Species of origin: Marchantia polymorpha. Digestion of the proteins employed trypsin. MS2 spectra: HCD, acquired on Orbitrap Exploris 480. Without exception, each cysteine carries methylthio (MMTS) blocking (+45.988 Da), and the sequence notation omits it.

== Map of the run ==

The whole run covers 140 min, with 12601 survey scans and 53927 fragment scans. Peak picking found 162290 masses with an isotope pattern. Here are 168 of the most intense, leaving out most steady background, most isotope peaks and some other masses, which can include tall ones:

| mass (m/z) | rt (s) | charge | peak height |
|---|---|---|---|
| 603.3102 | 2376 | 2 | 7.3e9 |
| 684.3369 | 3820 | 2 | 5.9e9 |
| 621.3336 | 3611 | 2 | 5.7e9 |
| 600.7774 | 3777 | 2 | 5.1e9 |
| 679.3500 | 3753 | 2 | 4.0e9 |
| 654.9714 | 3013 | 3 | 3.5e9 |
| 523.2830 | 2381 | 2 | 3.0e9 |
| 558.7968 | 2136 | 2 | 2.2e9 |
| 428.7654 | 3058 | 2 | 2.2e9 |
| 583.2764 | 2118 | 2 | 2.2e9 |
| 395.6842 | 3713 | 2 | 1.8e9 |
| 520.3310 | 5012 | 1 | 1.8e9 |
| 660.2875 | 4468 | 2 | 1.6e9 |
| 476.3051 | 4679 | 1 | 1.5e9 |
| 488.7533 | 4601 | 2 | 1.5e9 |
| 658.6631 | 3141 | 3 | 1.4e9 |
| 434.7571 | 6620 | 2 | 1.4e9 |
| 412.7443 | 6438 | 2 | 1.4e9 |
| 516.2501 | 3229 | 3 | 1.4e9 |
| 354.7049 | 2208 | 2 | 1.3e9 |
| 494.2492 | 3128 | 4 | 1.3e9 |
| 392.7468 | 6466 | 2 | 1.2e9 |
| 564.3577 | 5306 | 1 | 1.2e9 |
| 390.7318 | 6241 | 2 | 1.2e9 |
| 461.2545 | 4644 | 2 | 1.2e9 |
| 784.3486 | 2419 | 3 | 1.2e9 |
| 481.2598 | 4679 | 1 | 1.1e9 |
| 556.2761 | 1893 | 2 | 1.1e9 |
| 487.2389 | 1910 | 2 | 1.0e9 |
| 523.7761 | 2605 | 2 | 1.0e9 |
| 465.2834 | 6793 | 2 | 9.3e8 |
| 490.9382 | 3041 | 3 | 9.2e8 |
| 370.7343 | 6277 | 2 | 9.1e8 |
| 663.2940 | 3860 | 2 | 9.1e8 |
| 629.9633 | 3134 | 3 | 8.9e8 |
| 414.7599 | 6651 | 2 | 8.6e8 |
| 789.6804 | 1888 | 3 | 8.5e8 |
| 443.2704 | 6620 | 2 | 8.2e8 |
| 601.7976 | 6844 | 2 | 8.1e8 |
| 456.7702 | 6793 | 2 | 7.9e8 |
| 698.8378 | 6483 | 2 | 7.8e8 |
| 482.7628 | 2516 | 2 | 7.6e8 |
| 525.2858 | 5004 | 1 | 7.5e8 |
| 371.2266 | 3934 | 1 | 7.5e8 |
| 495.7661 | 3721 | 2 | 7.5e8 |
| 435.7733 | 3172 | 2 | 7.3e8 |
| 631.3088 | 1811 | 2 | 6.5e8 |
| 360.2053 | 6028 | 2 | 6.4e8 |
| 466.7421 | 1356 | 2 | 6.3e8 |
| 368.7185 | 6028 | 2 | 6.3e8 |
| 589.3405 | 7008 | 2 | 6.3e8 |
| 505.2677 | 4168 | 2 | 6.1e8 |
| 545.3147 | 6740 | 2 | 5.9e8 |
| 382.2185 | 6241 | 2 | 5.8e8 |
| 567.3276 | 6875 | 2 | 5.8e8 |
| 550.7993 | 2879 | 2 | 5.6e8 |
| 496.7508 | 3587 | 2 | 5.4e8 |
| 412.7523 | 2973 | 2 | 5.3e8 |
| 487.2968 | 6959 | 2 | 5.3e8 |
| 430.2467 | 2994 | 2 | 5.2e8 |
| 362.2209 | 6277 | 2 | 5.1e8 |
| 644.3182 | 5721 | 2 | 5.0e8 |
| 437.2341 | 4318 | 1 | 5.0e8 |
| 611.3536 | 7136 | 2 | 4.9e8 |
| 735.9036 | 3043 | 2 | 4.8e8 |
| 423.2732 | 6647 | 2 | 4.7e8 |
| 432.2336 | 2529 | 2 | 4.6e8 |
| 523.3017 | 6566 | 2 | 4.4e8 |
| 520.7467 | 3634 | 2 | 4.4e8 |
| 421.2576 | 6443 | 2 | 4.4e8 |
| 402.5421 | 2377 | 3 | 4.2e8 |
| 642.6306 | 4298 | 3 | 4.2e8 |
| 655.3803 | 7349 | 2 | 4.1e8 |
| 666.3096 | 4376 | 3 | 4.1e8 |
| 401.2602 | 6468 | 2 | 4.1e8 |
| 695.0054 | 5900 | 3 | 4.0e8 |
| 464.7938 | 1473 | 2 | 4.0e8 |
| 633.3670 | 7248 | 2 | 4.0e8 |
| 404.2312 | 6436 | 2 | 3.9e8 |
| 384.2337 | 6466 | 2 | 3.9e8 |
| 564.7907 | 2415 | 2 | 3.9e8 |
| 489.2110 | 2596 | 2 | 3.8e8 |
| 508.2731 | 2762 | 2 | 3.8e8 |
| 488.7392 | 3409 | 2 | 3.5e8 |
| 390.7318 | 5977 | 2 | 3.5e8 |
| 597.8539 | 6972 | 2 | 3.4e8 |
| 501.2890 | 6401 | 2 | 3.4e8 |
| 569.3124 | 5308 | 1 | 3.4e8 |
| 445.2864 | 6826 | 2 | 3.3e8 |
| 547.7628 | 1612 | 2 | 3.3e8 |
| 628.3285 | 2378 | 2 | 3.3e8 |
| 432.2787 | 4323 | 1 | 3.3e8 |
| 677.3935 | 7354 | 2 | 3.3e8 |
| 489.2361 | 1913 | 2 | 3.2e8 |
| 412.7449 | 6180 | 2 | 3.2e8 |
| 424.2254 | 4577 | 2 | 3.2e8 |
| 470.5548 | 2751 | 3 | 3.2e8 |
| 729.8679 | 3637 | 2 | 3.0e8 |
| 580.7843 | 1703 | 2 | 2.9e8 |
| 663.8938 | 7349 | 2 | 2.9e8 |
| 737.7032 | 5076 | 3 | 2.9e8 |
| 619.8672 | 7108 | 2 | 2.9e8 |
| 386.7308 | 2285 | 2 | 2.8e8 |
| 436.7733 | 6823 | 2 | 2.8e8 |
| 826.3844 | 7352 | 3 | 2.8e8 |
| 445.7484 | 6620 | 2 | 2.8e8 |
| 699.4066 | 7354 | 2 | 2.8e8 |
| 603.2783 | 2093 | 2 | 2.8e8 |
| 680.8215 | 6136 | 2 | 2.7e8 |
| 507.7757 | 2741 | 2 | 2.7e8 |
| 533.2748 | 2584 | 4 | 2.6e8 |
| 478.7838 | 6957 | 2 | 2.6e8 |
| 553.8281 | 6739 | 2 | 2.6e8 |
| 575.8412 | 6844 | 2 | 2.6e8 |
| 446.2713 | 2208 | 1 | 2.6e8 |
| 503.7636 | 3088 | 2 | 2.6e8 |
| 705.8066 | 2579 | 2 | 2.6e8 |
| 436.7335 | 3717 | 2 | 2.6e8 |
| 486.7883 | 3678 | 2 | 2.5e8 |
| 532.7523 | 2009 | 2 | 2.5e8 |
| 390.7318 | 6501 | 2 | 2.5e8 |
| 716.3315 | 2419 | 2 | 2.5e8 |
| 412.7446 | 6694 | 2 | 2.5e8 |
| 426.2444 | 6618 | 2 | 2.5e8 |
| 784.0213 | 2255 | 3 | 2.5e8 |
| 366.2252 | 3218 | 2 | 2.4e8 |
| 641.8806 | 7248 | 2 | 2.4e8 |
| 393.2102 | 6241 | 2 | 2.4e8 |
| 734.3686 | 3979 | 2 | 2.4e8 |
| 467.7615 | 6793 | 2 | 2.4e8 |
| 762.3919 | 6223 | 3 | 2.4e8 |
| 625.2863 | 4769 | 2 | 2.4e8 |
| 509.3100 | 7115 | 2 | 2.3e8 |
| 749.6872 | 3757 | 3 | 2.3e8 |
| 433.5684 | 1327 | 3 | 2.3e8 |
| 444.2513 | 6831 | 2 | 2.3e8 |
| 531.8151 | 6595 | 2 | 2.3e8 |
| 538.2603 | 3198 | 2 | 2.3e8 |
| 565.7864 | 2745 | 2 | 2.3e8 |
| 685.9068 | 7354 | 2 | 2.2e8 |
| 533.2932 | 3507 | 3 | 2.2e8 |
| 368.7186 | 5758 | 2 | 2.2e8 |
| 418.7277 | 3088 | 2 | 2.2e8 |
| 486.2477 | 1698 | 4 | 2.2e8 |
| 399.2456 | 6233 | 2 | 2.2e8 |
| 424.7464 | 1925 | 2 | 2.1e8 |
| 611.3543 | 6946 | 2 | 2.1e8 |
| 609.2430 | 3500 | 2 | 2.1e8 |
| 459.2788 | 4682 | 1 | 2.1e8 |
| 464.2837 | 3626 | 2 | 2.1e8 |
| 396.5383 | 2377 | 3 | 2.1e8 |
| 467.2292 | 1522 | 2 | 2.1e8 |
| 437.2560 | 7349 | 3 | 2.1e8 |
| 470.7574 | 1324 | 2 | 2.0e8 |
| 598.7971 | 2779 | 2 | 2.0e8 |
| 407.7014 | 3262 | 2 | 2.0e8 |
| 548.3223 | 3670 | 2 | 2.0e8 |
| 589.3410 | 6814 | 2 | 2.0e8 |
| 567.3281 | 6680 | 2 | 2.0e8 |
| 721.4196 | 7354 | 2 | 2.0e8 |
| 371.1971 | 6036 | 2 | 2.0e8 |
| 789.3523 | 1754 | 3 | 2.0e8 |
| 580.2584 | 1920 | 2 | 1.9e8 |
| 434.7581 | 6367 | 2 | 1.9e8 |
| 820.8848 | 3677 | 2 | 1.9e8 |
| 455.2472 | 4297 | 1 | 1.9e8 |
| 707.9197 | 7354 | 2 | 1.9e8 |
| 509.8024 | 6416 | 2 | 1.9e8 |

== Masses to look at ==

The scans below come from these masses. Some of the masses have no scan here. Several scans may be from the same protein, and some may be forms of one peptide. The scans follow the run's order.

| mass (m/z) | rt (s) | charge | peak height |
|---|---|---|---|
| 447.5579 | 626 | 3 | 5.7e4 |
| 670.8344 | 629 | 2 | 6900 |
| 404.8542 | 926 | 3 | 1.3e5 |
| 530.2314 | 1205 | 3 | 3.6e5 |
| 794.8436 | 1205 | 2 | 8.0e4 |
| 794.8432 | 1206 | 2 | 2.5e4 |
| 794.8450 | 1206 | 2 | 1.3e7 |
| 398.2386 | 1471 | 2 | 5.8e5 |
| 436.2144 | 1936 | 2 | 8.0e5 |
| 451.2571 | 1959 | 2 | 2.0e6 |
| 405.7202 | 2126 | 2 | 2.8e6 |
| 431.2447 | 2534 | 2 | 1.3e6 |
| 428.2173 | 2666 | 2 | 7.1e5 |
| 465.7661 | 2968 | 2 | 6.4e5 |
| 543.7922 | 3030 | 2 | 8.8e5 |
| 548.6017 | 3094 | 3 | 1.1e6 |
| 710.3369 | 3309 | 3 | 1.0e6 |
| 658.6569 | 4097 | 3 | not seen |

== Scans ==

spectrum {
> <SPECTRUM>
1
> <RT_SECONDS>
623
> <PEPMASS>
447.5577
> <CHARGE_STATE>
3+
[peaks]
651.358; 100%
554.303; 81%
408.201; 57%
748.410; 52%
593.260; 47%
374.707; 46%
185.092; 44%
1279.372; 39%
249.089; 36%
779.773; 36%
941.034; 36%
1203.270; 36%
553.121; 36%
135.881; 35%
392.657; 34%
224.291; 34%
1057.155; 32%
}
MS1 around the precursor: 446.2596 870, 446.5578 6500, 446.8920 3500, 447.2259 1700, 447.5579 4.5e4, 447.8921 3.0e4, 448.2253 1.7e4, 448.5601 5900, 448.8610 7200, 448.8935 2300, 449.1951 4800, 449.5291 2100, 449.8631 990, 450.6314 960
Assignment: TM(ox)TKDPPGGHGVK
Certainty: 0.90
Other possibilities: none close
Source protein: aconitate hydratase (AXG93_1409s1050, A0A176WHX0)
Fragment matches: 185.092 b2-CH4SO | 249.089 b2 | 374.707 y8++ | 554.303 y6 | 593.260 b5 | 651.358 y7 | 748.410 y8

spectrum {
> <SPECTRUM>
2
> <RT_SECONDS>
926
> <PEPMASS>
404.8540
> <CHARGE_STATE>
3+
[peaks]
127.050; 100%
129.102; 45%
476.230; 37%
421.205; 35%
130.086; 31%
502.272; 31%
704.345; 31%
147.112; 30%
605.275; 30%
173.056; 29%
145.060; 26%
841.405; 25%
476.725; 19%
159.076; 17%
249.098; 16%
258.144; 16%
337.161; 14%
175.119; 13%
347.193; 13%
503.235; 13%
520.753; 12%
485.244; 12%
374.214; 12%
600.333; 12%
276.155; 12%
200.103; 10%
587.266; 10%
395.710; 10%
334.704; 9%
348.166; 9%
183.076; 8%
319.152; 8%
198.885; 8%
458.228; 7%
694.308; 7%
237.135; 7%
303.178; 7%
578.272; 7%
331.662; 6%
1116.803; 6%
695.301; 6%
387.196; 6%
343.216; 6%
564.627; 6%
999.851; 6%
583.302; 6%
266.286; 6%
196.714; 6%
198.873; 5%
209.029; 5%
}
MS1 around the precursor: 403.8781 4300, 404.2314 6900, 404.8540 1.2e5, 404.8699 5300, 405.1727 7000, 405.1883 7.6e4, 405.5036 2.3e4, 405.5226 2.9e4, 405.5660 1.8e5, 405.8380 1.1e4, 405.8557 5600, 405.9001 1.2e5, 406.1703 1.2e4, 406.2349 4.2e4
Assignment: GDAQHVEEAEK
Certainty: 0.99
Other possibilities: none close
Source protein: Ribosomal protein (AXG93_1440s1070, A0A176W390)
Fragment matches: 129.102 y1-H2O | 130.086 y1-NH3 | 145.060 a2 | 147.112 y1 | 173.056 b2 | 200.103 int. AQ | 237.135 int. HV | 258.144 y2-H2O | 276.155 y2 | 337.161 int. AQH | 347.193 y3 | 421.205 y7++ | 458.228 y4-H2O | 476.230 y4 | 476.725 y8-NH3++ | 520.753 y9++ | 578.272 y10++ | 587.266 y5-H2O | 605.275 y5 | 704.345 y6 | 841.405 y7

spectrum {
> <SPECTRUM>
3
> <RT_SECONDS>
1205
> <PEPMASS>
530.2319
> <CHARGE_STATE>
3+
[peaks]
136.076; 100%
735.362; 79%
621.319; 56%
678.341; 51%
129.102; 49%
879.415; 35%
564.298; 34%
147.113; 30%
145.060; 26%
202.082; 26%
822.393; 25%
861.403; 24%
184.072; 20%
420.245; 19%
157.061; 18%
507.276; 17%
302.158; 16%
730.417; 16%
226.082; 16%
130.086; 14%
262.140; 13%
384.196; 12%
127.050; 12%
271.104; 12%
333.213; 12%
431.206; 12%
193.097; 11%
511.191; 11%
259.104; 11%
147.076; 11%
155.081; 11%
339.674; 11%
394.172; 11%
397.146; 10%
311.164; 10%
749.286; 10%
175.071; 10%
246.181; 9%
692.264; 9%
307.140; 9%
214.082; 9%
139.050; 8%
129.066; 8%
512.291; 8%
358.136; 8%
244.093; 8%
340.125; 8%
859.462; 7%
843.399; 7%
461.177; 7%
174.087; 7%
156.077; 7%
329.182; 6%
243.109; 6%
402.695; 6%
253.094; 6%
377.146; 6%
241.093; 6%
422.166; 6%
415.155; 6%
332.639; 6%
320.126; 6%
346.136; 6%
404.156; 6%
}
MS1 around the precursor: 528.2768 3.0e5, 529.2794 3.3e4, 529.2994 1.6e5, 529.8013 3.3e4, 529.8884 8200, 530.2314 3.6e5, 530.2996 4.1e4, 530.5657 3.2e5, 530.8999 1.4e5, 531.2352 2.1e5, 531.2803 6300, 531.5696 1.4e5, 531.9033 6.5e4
Assignment: GGSSSGGGYGSGGGGSSSVK
Certainty: 0.99
Other possibilities: none close
Source protein: Keratin, type II cytoskeletal 2 epidermal (KRT2, P35908, Homo sapiens) (or a close relative), a common contaminant
Fragment matches: 127.050 int. GS-H2O | 129.102 y1-H2O | 130.086 y1-NH3 | 136.076 Y immonium | 145.060 int. GS | 147.076 int. SS-CO | 147.113 y1 | 157.061 int. SS-H2O | 174.087 a3 | 175.071 int. SS | 184.072 b3-H2O | 202.082 b3 | 246.181 y2 | 259.104 int. SGGG | 271.104 b4-H2O | 302.158 y7-H2O++ | 311.164 y7++ | 333.213 y3 | 339.674 y8++ | 358.136 b5-H2O | 402.695 y10-H2O++ | 415.155 b6-H2O | 420.245 y4 | 431.206 y11-H2O++ | 507.276 y5 | 564.298 y6 | 621.319 y7 | 678.341 y8 | 692.264 b9-H2O | 735.362 y9 | 749.286 b10-H2O | 822.393 y10 | 861.403 y11-H2O | 879.415 y11

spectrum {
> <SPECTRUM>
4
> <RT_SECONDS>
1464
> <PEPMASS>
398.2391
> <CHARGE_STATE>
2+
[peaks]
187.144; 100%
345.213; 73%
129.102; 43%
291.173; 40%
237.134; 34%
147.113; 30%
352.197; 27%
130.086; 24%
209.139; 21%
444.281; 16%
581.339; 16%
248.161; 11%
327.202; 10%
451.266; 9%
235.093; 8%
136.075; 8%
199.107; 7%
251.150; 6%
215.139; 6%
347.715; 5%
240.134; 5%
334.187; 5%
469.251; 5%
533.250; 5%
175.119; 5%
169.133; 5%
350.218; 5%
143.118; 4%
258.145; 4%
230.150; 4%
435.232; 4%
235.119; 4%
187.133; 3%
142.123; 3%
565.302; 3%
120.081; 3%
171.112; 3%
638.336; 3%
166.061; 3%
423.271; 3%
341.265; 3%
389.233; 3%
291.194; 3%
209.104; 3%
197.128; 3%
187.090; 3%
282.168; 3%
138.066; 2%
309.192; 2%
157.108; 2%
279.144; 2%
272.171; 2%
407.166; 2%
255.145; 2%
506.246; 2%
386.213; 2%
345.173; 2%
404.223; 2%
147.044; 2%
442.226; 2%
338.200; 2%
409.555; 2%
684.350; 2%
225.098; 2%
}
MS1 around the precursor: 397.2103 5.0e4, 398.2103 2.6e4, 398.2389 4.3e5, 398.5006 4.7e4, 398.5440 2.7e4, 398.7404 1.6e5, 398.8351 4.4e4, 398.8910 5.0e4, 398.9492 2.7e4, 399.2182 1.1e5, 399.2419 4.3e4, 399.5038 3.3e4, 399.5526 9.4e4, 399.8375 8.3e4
Assignment: TIHVPTK
Certainty: 0.99
Other possibilities: none close
Source protein: aconitate hydratase (AXG93_1409s1050, A0A176WHX0)
Fragment matches: 129.102 y1-H2O | 130.086 y1-NH3 | 147.113 y1 | 171.112 int. PT-CO | 187.144 a2 | 197.128 b2-H2O | 199.107 int. PT | 209.139 int. HV-CO | 215.139 b2 | 230.150 y2-H2O | 237.134 int. HV | 248.161 y2 | 251.150 int. IH | 282.168 y5-H2O++ | 291.173 y5++ | 327.202 y3-H2O | 334.187 b3-H2O | 345.213 y3 | 347.715 y6++ | 350.218 int. IHV | 352.197 b3 | 389.233 precursor-H2O++ | 423.271 a4 | 435.232 int. HVPT | 444.281 y4 | 451.266 b4 | 581.339 y5

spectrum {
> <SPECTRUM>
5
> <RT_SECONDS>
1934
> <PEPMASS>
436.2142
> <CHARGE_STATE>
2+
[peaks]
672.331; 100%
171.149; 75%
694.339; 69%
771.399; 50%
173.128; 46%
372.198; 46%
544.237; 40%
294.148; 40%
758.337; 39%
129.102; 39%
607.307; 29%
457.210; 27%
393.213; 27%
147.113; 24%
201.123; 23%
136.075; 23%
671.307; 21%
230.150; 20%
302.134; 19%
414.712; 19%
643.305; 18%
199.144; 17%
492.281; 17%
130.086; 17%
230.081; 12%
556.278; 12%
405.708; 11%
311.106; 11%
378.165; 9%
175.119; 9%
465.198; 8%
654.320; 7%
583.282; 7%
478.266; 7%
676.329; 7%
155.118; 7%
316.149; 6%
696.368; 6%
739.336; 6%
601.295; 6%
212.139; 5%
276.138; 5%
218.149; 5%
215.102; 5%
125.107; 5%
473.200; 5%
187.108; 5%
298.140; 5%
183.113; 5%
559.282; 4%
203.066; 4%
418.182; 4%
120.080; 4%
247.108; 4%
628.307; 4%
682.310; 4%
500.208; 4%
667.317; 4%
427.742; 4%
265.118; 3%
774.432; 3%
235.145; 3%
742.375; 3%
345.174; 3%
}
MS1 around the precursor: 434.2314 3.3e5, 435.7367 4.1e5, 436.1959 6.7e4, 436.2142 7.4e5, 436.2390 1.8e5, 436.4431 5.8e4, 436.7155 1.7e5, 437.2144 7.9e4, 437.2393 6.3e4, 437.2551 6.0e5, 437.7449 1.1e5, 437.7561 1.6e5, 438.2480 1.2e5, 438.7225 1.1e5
Assignment: LSDVYM(ox)K
Certainty: 0.99
Other possibilities: none close
Source protein: Ribulose bisphosphate carboxylase/oxygenase activase AAA helical domain-containing protein (AXG93_2752s1910, A0A176VVL5)
Fragment matches: 129.102 y1-H2O | 130.086 y1-NH3 | 136.075 Y immonium | 147.113 y1 | 173.128 a2 | 183.113 b2-H2O | 201.123 b2 | 230.150 y2-CH4SO | 276.138 y2-H2O | 294.148 y2 | 298.140 b3-H2O | 302.134 int. SDV | 316.149 b3 | 378.165 int. DVY | 393.213 y3-CH4SO | 457.210 y3 | 465.198 int. SDVY | 492.281 y4-CH4SO | 556.278 y4 | 607.307 y5-CH4SO | 671.307 y5 | 694.339 y6-CH4SO | 758.337 y6

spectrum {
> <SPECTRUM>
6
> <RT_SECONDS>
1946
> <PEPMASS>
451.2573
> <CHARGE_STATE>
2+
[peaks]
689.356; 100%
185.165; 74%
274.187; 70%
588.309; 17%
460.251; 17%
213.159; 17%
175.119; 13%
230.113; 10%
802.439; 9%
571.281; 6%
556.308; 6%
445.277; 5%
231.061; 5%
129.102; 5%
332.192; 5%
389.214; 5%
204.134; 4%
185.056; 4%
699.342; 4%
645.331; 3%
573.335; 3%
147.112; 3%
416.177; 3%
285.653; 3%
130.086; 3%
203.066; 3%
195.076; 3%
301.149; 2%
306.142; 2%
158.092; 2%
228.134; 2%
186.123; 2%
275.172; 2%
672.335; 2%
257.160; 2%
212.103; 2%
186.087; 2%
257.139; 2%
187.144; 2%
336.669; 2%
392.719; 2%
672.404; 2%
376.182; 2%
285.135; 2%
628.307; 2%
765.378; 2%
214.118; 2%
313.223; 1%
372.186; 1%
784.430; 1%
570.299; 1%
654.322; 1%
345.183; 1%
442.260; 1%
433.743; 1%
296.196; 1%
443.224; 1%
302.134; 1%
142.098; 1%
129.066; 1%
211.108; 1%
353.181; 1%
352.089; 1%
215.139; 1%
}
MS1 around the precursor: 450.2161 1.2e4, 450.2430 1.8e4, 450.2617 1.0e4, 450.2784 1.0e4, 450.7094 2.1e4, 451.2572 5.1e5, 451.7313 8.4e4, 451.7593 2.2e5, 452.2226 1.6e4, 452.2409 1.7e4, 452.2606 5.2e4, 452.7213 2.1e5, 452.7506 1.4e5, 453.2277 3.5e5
Assignment: VITQADVR
Certainty: 0.99
Other possibilities: none close
Source protein: Kinesin motor domain-containing protein (AXG93_4413s1040, A0A176W369)
Fragment matches: 158.092 y1-NH3 | 175.119 y1 | 185.165 a2 | 187.144 int. IT-CO | 212.103 int. TQ-H2O | 213.159 b2 | 215.139 int. IT | 230.113 int. TQ | 257.160 y2-NH3 | 274.187 y2 | 285.653 y5-H2O++ | 296.196 b3-H2O | 301.149 int. TQA | 336.669 y6-NH3++ | 345.183 y6++ | 372.186 y3-NH3 | 389.214 y3 | 392.719 y7-H2O++ | 416.177 int. TQAD | 442.260 b4 | 443.224 y4-NH3 | 460.251 y4 | 570.299 y5-H2O | 571.281 y5-NH3 | 588.309 y5 | 672.335 y6-NH3 | 689.356 y6 | 784.430 y7-H2O | 802.439 y7

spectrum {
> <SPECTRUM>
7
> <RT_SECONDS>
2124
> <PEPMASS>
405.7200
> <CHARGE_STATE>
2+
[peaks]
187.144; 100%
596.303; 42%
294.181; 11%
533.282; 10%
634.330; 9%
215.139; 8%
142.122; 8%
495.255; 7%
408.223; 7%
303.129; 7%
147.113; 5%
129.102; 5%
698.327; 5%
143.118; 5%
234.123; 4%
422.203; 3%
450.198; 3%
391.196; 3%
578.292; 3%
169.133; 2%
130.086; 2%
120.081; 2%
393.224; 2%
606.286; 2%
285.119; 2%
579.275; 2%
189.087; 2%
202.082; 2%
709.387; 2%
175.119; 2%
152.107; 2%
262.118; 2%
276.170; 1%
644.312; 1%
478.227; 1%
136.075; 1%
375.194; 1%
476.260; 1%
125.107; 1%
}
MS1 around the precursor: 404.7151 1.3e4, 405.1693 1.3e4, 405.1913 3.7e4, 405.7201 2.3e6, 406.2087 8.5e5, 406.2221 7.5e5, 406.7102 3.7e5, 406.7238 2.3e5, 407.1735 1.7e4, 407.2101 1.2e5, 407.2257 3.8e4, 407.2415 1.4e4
Assignment: TITSNFK
Certainty: 0.99
Other possibilities: none close
Source protein: Protein kinase domain-containing protein (MARPO_0652s0001, A0A2R6VYI7)
Fragment matches: 120.081 F immonium | 129.102 y1-H2O | 130.086 y1-NH3 | 147.113 y1 | 187.144 a2 | 189.087 int. TS | 202.082 int. SN | 215.139 b2 | 234.123 int. NF-CO | 262.118 int. NF | 276.170 y2-H2O | 285.119 int. TSN-H2O | 294.181 y2 | 303.129 int. TSN | 391.196 y3-NH3 | 408.223 y3 | 450.198 int. TSNF | 478.227 y4-NH3 | 495.255 y4 | 578.292 y5-H2O | 579.275 y5-NH3 | 596.303 y5 | 709.387 y6

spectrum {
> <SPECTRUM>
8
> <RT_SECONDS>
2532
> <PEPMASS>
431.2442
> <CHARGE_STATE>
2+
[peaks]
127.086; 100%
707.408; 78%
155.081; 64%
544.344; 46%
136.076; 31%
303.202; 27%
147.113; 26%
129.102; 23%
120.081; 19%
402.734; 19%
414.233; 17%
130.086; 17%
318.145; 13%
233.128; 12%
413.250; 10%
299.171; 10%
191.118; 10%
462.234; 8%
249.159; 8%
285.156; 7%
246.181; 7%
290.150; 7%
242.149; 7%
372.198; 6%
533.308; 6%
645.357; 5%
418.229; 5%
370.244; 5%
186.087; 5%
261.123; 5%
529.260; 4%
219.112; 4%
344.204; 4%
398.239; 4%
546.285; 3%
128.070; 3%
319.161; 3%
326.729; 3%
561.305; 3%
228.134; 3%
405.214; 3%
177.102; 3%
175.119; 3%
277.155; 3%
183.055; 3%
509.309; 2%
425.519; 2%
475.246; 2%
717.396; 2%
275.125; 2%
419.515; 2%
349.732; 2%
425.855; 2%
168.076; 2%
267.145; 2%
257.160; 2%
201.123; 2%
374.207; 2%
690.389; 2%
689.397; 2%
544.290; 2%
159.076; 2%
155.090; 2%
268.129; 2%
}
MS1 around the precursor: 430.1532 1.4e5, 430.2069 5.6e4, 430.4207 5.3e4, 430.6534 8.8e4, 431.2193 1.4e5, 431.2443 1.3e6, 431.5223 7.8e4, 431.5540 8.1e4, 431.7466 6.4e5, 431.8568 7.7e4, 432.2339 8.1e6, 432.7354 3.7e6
Assignment: GPYLQGVK
Certainty: 0.99
Other possibilities: none close
Source protein: aconitate hydratase (AXG93_1409s1050, A0A176WHX0)
Fragment matches: 127.086 a2 | 129.102 y1-H2O | 130.086 y1-NH3 | 136.076 Y immonium | 147.113 y1 | 155.081 b2 | 186.087 int. QG | 233.128 int. PY-CO | 242.149 int. LQ | 246.181 y2 | 249.159 int. YL-CO | 261.123 int. PY | 277.155 int. YL | 285.156 int. QGV | 290.150 a3 | 299.171 int. LQG | 303.202 y3 | 318.145 b3 | 374.207 int. PYL | 398.239 int. LQGV | 402.734 y7++ | 405.214 int. YLQ | 413.250 y4-H2O | 414.233 y4-NH3 | 462.234 int. YLQG | 544.344 y5 | 707.408 y6
Likely interfering peptide: AFVQVGDK (2+, m/z 432.23): 219.112 b2 | 319.161 y3 | 418.229 y4 | 546.285 y5 | 645.357 y6

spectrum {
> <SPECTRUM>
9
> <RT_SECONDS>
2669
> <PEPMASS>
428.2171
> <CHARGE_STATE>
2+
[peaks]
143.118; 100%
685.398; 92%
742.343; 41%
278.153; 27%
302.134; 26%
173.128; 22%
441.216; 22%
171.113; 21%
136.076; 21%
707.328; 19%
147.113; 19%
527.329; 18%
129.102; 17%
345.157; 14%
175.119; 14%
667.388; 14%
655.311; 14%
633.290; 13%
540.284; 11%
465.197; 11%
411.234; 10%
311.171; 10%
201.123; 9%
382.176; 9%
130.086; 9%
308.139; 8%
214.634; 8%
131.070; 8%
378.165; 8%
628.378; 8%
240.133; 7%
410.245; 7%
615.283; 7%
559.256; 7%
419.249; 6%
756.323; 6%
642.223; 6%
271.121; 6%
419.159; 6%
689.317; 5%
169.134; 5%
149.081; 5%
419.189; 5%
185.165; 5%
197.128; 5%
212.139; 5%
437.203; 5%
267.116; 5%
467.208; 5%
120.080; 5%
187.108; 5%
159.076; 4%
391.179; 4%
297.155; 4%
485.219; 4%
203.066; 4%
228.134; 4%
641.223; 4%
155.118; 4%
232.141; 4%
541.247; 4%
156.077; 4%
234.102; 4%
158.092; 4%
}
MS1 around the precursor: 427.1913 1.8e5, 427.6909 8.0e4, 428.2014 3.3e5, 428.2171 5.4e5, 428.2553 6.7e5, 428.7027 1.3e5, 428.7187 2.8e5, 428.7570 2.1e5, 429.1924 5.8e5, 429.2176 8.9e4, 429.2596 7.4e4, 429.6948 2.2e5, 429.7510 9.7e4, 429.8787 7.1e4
Relative to scan 5, the neutral mass is about 15.99 Da lighter. The peaks in common include that scan's b2 and y1. Shifted by that mass: that scan's y2 to 278.153, y3 to 441.216, y4 to 540.284, y5 to 655.311, y6 to 742.343.
Assignment: LSDVYMK
Certainty: 0.99
Other possibilities: none close
Source protein: Ribulose bisphosphate carboxylase/oxygenase activase AAA helical domain-containing protein (AXG93_2752s1910, A0A176VVL5)
Fragment matches: 129.102 y1-H2O | 130.086 y1-NH3 | 136.076 Y immonium | 147.113 y1 | 173.128 a2 | 201.123 b2 | 278.153 y2 | 302.134 int. SDV | 378.165 int. DVY | 441.216 y3 | 465.197 int. SDVY | 540.284 y4 | 655.311 y5 | 742.343 y6

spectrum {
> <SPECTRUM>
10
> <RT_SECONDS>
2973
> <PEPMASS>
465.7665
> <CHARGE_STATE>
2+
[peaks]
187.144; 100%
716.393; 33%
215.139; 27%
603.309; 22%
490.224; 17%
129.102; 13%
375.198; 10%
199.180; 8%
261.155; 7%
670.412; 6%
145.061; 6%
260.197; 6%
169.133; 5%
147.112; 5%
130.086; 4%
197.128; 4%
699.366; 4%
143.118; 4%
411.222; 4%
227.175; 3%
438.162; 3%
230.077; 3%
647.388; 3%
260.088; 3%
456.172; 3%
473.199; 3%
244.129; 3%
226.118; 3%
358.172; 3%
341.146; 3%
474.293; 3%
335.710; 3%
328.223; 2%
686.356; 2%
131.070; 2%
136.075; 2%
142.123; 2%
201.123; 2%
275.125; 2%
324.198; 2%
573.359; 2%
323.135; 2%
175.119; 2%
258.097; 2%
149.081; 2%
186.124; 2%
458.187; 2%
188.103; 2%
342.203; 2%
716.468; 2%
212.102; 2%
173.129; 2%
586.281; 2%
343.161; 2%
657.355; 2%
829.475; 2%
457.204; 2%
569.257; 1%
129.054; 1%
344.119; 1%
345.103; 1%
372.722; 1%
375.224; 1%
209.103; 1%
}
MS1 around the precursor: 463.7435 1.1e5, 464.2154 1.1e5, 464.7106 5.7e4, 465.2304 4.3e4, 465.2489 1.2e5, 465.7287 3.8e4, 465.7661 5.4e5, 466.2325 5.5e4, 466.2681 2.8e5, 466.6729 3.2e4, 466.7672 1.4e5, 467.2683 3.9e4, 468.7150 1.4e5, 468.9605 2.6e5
Assignment: TLLLDNNK
Certainty: 0.99
Other possibilities: none close
Source protein: Protein kinase domain-containing protein (MARPO_0652s0001, A0A2R6VYI7)
Fragment matches: 129.102 y1-H2O | 130.086 y1-NH3 | 147.112 y1 | 187.144 a2 | 197.128 b2-H2O | 199.180 int. LL-CO | 215.139 b2 | 227.175 int. LL | 230.077 int. DN | 244.129 y2-NH3 | 261.155 y2 | 328.223 b3 | 342.203 int. LLD | 343.161 int. LDN | 344.119 int. DNN | 358.172 y3-NH3 | 375.198 y3 | 457.204 int. LDNN | 473.199 y4-NH3 | 490.224 y4 | 586.281 y5-NH3 | 603.309 y5 | 699.366 y6-NH3 | 716.393 y6 | 829.475 y7

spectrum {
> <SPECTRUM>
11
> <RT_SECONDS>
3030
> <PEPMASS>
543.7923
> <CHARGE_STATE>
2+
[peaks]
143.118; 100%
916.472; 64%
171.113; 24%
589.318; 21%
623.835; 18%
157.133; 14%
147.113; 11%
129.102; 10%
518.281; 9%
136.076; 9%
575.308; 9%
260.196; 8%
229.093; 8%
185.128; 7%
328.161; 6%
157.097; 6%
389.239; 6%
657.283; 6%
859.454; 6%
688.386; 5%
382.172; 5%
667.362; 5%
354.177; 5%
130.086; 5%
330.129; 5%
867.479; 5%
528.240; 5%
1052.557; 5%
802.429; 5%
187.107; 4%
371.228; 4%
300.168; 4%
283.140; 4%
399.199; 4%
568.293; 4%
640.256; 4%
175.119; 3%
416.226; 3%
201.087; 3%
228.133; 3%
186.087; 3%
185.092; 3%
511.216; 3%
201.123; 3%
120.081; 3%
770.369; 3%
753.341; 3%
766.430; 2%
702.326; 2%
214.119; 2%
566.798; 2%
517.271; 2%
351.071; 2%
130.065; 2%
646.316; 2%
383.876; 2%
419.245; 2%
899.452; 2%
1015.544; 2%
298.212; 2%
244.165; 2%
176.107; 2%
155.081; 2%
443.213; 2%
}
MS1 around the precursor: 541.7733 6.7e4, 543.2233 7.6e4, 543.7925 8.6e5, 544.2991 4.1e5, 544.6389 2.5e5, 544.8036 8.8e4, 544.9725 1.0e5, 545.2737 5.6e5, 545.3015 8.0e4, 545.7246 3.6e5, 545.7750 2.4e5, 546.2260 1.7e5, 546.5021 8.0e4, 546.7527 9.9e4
Assignment: AVGGNVAEELK
Certainty: 0.99
Other possibilities: none close
Source protein: Vacuolar protein sorting-associated protein 11 homolog (Mp_3g04110, A0AAF6AX99)
Fragment matches: 129.102 y1-H2O | 130.086 y1-NH3 | 143.118 a2 | 147.113 y1 | 157.097 int. VG | 171.113 b2 | 201.087 int. AE | 214.119 int. NV | 228.133 b3 | 229.093 int. GGN | 260.196 y2 | 328.161 int. VGGN | 330.129 int. AEE | 371.228 y3-H2O | 382.172 b5-NH3 | 389.239 y3 | 399.199 b5 | 443.213 int. AEEL | 518.281 y4 | 589.318 y5 | 688.386 y6 | 802.429 y7 | 859.454 y8 | 899.452 y9-NH3 | 916.472 y9 | 1015.544 y10

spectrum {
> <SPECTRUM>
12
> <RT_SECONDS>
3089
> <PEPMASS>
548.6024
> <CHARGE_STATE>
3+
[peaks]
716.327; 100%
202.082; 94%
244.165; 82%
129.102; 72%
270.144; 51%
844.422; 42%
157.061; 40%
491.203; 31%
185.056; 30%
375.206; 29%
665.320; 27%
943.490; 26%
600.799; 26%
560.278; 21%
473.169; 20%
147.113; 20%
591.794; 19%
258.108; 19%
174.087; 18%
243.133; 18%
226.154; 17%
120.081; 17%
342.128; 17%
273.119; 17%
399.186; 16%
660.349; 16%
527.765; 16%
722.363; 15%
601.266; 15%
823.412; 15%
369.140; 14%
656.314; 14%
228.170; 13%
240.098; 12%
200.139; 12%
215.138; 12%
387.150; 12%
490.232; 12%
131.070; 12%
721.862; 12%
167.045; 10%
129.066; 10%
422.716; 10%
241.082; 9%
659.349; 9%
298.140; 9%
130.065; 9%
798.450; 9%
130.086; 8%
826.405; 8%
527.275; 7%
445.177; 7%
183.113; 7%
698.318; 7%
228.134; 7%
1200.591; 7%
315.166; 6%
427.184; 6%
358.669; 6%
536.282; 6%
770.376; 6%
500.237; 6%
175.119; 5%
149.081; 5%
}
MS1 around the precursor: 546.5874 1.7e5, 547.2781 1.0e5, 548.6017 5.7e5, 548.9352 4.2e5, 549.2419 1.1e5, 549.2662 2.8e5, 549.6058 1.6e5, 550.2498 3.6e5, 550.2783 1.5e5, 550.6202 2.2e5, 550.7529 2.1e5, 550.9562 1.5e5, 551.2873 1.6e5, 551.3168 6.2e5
Assignment: SNLEEQVKPEDMPK
Certainty: 0.99
Other possibilities: none close
Source protein: Protein kinase domain-containing protein (MARPO_0652s0001, A0A2R6VYI7)
Fragment matches: 129.102 y1-H2O | 130.086 y1-NH3 | 147.113 y1 | 174.087 a2 | 185.056 b2-NH3 | 200.139 int. NL-CO | 202.082 b2 | 215.138 int. LE-CO | 226.154 y2-H2O | 228.134 int. NL | 228.170 int. VK | 240.098 int. EQ-H2O | 243.133 int. LE | 244.165 y2 | 258.108 int. EQ | 298.140 b3-NH3 | 315.166 b3 | 342.128 int. PED | 358.669 y6++ | 369.140 int. EEQ-H2O | 375.206 y3 | 387.150 int. EEQ | 422.716 y7++ | 427.184 b4-NH3 | 473.169 int. PEDM | 490.232 y4 | 500.237 int. LEEQ | 527.275 y9-H2O++ | 527.765 y9-NH3++ | 536.282 y9++ | 591.794 y10-H2O++ | 600.799 y10++ | 601.266 y5-H2O | 656.314 y11-H2O++ | 665.320 y11++ | 698.318 y6-H2O | 716.327 y6 | 721.862 y12++ | 722.363 y12++ isotope | 770.376 y13-NH3++ | 826.405 y7-H2O | 844.422 y7 | 943.490 y8 | 1200.591 y10

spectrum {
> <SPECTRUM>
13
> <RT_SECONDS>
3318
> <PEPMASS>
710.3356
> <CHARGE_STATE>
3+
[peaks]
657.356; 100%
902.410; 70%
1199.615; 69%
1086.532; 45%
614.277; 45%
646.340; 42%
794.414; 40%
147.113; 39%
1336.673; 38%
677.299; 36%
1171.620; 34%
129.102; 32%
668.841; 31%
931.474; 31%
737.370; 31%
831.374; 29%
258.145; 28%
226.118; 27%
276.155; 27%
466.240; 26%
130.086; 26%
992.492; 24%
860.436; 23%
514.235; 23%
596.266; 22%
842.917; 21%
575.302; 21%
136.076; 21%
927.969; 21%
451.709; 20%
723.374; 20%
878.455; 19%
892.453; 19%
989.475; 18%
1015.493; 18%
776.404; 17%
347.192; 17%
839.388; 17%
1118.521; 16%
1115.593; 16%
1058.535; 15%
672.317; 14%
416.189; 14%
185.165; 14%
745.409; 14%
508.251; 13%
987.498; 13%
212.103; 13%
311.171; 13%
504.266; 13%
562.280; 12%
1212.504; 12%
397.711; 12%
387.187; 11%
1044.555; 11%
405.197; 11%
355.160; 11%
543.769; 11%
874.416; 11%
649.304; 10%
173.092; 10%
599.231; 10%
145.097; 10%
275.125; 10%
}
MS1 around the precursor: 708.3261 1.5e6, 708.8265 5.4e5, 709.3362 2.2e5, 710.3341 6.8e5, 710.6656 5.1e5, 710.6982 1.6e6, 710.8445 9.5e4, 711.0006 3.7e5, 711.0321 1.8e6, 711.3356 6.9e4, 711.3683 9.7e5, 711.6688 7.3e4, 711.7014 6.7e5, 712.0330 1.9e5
Assignment: ATPPSSSASPQEEDVAAVEEK
Certainty: 0.99
Other possibilities: none close
Source protein: Ribulose bisphosphate carboxylase/oxygenase activase AAA helical domain-containing protein (AXG93_2752s1910, A0A176VVL5)
Fragment matches: 129.102 y1-H2O | 130.086 y1-NH3 | 145.097 a2 | 147.113 y1 | 173.092 b2 | 258.145 y2-H2O | 276.155 y2 | 355.160 int. PQE | 387.187 y3-H2O | 405.197 y3 | 504.266 y4 | 575.302 y5 | 599.231 int. PQEED | 646.340 y6 | 672.317 y12++ | 745.409 y7 | 860.436 y8 | 989.475 y9 | 1118.521 y10

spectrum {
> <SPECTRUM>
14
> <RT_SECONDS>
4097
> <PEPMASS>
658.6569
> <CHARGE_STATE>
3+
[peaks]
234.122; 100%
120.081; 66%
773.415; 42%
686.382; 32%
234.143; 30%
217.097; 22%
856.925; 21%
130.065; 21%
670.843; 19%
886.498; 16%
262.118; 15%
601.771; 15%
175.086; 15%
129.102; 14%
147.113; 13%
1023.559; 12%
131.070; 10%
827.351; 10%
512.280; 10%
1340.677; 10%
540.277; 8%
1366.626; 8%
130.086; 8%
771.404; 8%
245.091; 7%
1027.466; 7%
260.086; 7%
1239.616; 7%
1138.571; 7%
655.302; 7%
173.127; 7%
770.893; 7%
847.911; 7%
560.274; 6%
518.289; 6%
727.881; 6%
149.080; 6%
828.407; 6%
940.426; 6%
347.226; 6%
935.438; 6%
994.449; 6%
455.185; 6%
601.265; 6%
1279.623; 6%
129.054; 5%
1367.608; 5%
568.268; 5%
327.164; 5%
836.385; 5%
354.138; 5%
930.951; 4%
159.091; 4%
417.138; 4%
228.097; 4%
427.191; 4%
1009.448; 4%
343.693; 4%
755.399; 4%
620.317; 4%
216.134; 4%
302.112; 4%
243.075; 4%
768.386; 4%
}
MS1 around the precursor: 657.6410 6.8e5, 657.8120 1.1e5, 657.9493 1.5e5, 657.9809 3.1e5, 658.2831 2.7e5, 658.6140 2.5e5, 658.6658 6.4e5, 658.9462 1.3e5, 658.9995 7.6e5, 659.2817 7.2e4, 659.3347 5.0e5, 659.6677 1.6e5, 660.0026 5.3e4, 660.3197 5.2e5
Assignment: NFGDSITTDHISPAGNISK
Certainty: 0.99
Other possibilities: none close
Source protein: aconitate hydratase (AXG93_1409s1050, A0A176WHX0)
Fragment matches: 120.081 F immonium | 129.102 y1-H2O | 130.086 y1-NH3 | 147.113 y1 | 216.134 y2-H2O | 234.122 a2 | 234.143 y2 | 245.091 b2-NH3 | 260.086 int. GDS | 262.118 b2 | 302.112 b3-NH3 | 343.693 y7++ | 347.226 y3 | 354.138 int. TDH | 417.138 b4-NH3 | 455.185 int. TTDH | 512.280 y10++ | 518.289 y5 | 540.277 int. PAGNIS | 620.317 y12++ | 670.843 y13++ | 686.382 y7 | 755.399 y8-H2O | 770.893 y15++ | 773.415 y8 | 828.407 y16++ | 836.385 b8 | 847.911 y17-H2O++ | 856.925 y17++ | 886.498 y9 | 1023.559 y10 | 1138.571 y11 | 1239.616 y12 | 1340.677 y13 | 1367.608 b13-H2O

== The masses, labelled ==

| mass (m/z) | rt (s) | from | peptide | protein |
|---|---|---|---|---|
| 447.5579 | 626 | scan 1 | TM(ox)TKDPPGGHGVK | aconitate hydratase (A0A176WHX0) |
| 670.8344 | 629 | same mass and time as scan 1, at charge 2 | TM(ox)TKDPPGGHGVK | aconitate hydratase (A0A176WHX0) |
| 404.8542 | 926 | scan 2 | GDAQHVEEAEK | Ribosomal protein (A0A176W390) |
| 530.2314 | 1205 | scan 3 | GGSSSGGGYGSGGGGSSSVK | KRT2 of Homo sapiens (or a close relative), a contaminant |
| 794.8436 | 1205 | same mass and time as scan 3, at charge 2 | GGSSSGGGYGSGGGGSSSVK | KRT2 of Homo sapiens (or a close relative), a contaminant |
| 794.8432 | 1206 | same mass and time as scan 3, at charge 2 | GGSSSGGGYGSGGGGSSSVK | KRT2 of Homo sapiens (or a close relative), a contaminant |
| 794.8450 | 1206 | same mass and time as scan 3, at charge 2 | GGSSSGGGYGSGGGGSSSVK | KRT2 of Homo sapiens (or a close relative), a contaminant |
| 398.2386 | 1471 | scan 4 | TIHVPTK | aconitate hydratase (A0A176WHX0) |
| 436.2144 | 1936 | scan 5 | LSDVYM(ox)K | Ribulose bisphosphate carboxylase/oxygenase activase AAA helical domain-containing protein (A0A176VVL5) |
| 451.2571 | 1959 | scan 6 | VITQADVR | Kinesin motor domain-containing protein (A0A176W369) |
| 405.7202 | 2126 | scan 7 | TITSNFK | Protein kinase domain-containing protein (A0A2R6VYI7) |
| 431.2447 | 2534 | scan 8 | GPYLQGVK | aconitate hydratase (A0A176WHX0) |
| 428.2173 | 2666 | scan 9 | LSDVYMK | Ribulose bisphosphate carboxylase/oxygenase activase AAA helical domain-containing protein (A0A176VVL5) |
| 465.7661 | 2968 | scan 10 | TLLLDNNK | Protein kinase domain-containing protein (A0A2R6VYI7) |
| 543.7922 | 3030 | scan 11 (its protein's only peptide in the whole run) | AVGGNVAEELK | Vacuolar protein sorting-associated protein 11 homolog (A0AAF6AX99) (rests on one peptide) |
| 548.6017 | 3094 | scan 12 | SNLEEQVKPEDMPK | Protein kinase domain-containing protein (A0A2R6VYI7) |
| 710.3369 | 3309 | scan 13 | ATPPSSSASPQEEDVAAVEEK | Ribulose bisphosphate carboxylase/oxygenase activase AAA helical domain-containing protein (A0A176VVL5) |
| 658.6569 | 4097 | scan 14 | NFGDSITTDHISPAGNISK | aconitate hydratase (A0A176WHX0) |

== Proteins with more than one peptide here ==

- Scans 1, 4, 8 and 14: 4 peptides of aconitate hydratase (AXG93_1409s1050, A0A176WHX0). These scans cover residues 889-901, 908-926, 980-986 and 1025-1032 of its 1132 residues.
- Scans 5, 9 and 13: 2 peptides of Ribulose bisphosphate carboxylase/oxygenase activase AAA helical domain-containing protein (AXG93_2752s1910, A0A176VVL5). These scans cover residues 144-164 and 478-484 of its 495 residues.
- Scans 7, 10 and 12: 3 peptides of Protein kinase domain-containing protein (MARPO_0652s0001, A0A2R6VYI7). These scans cover residues 194-201, 277-290 and 302-308 of its 660 residues.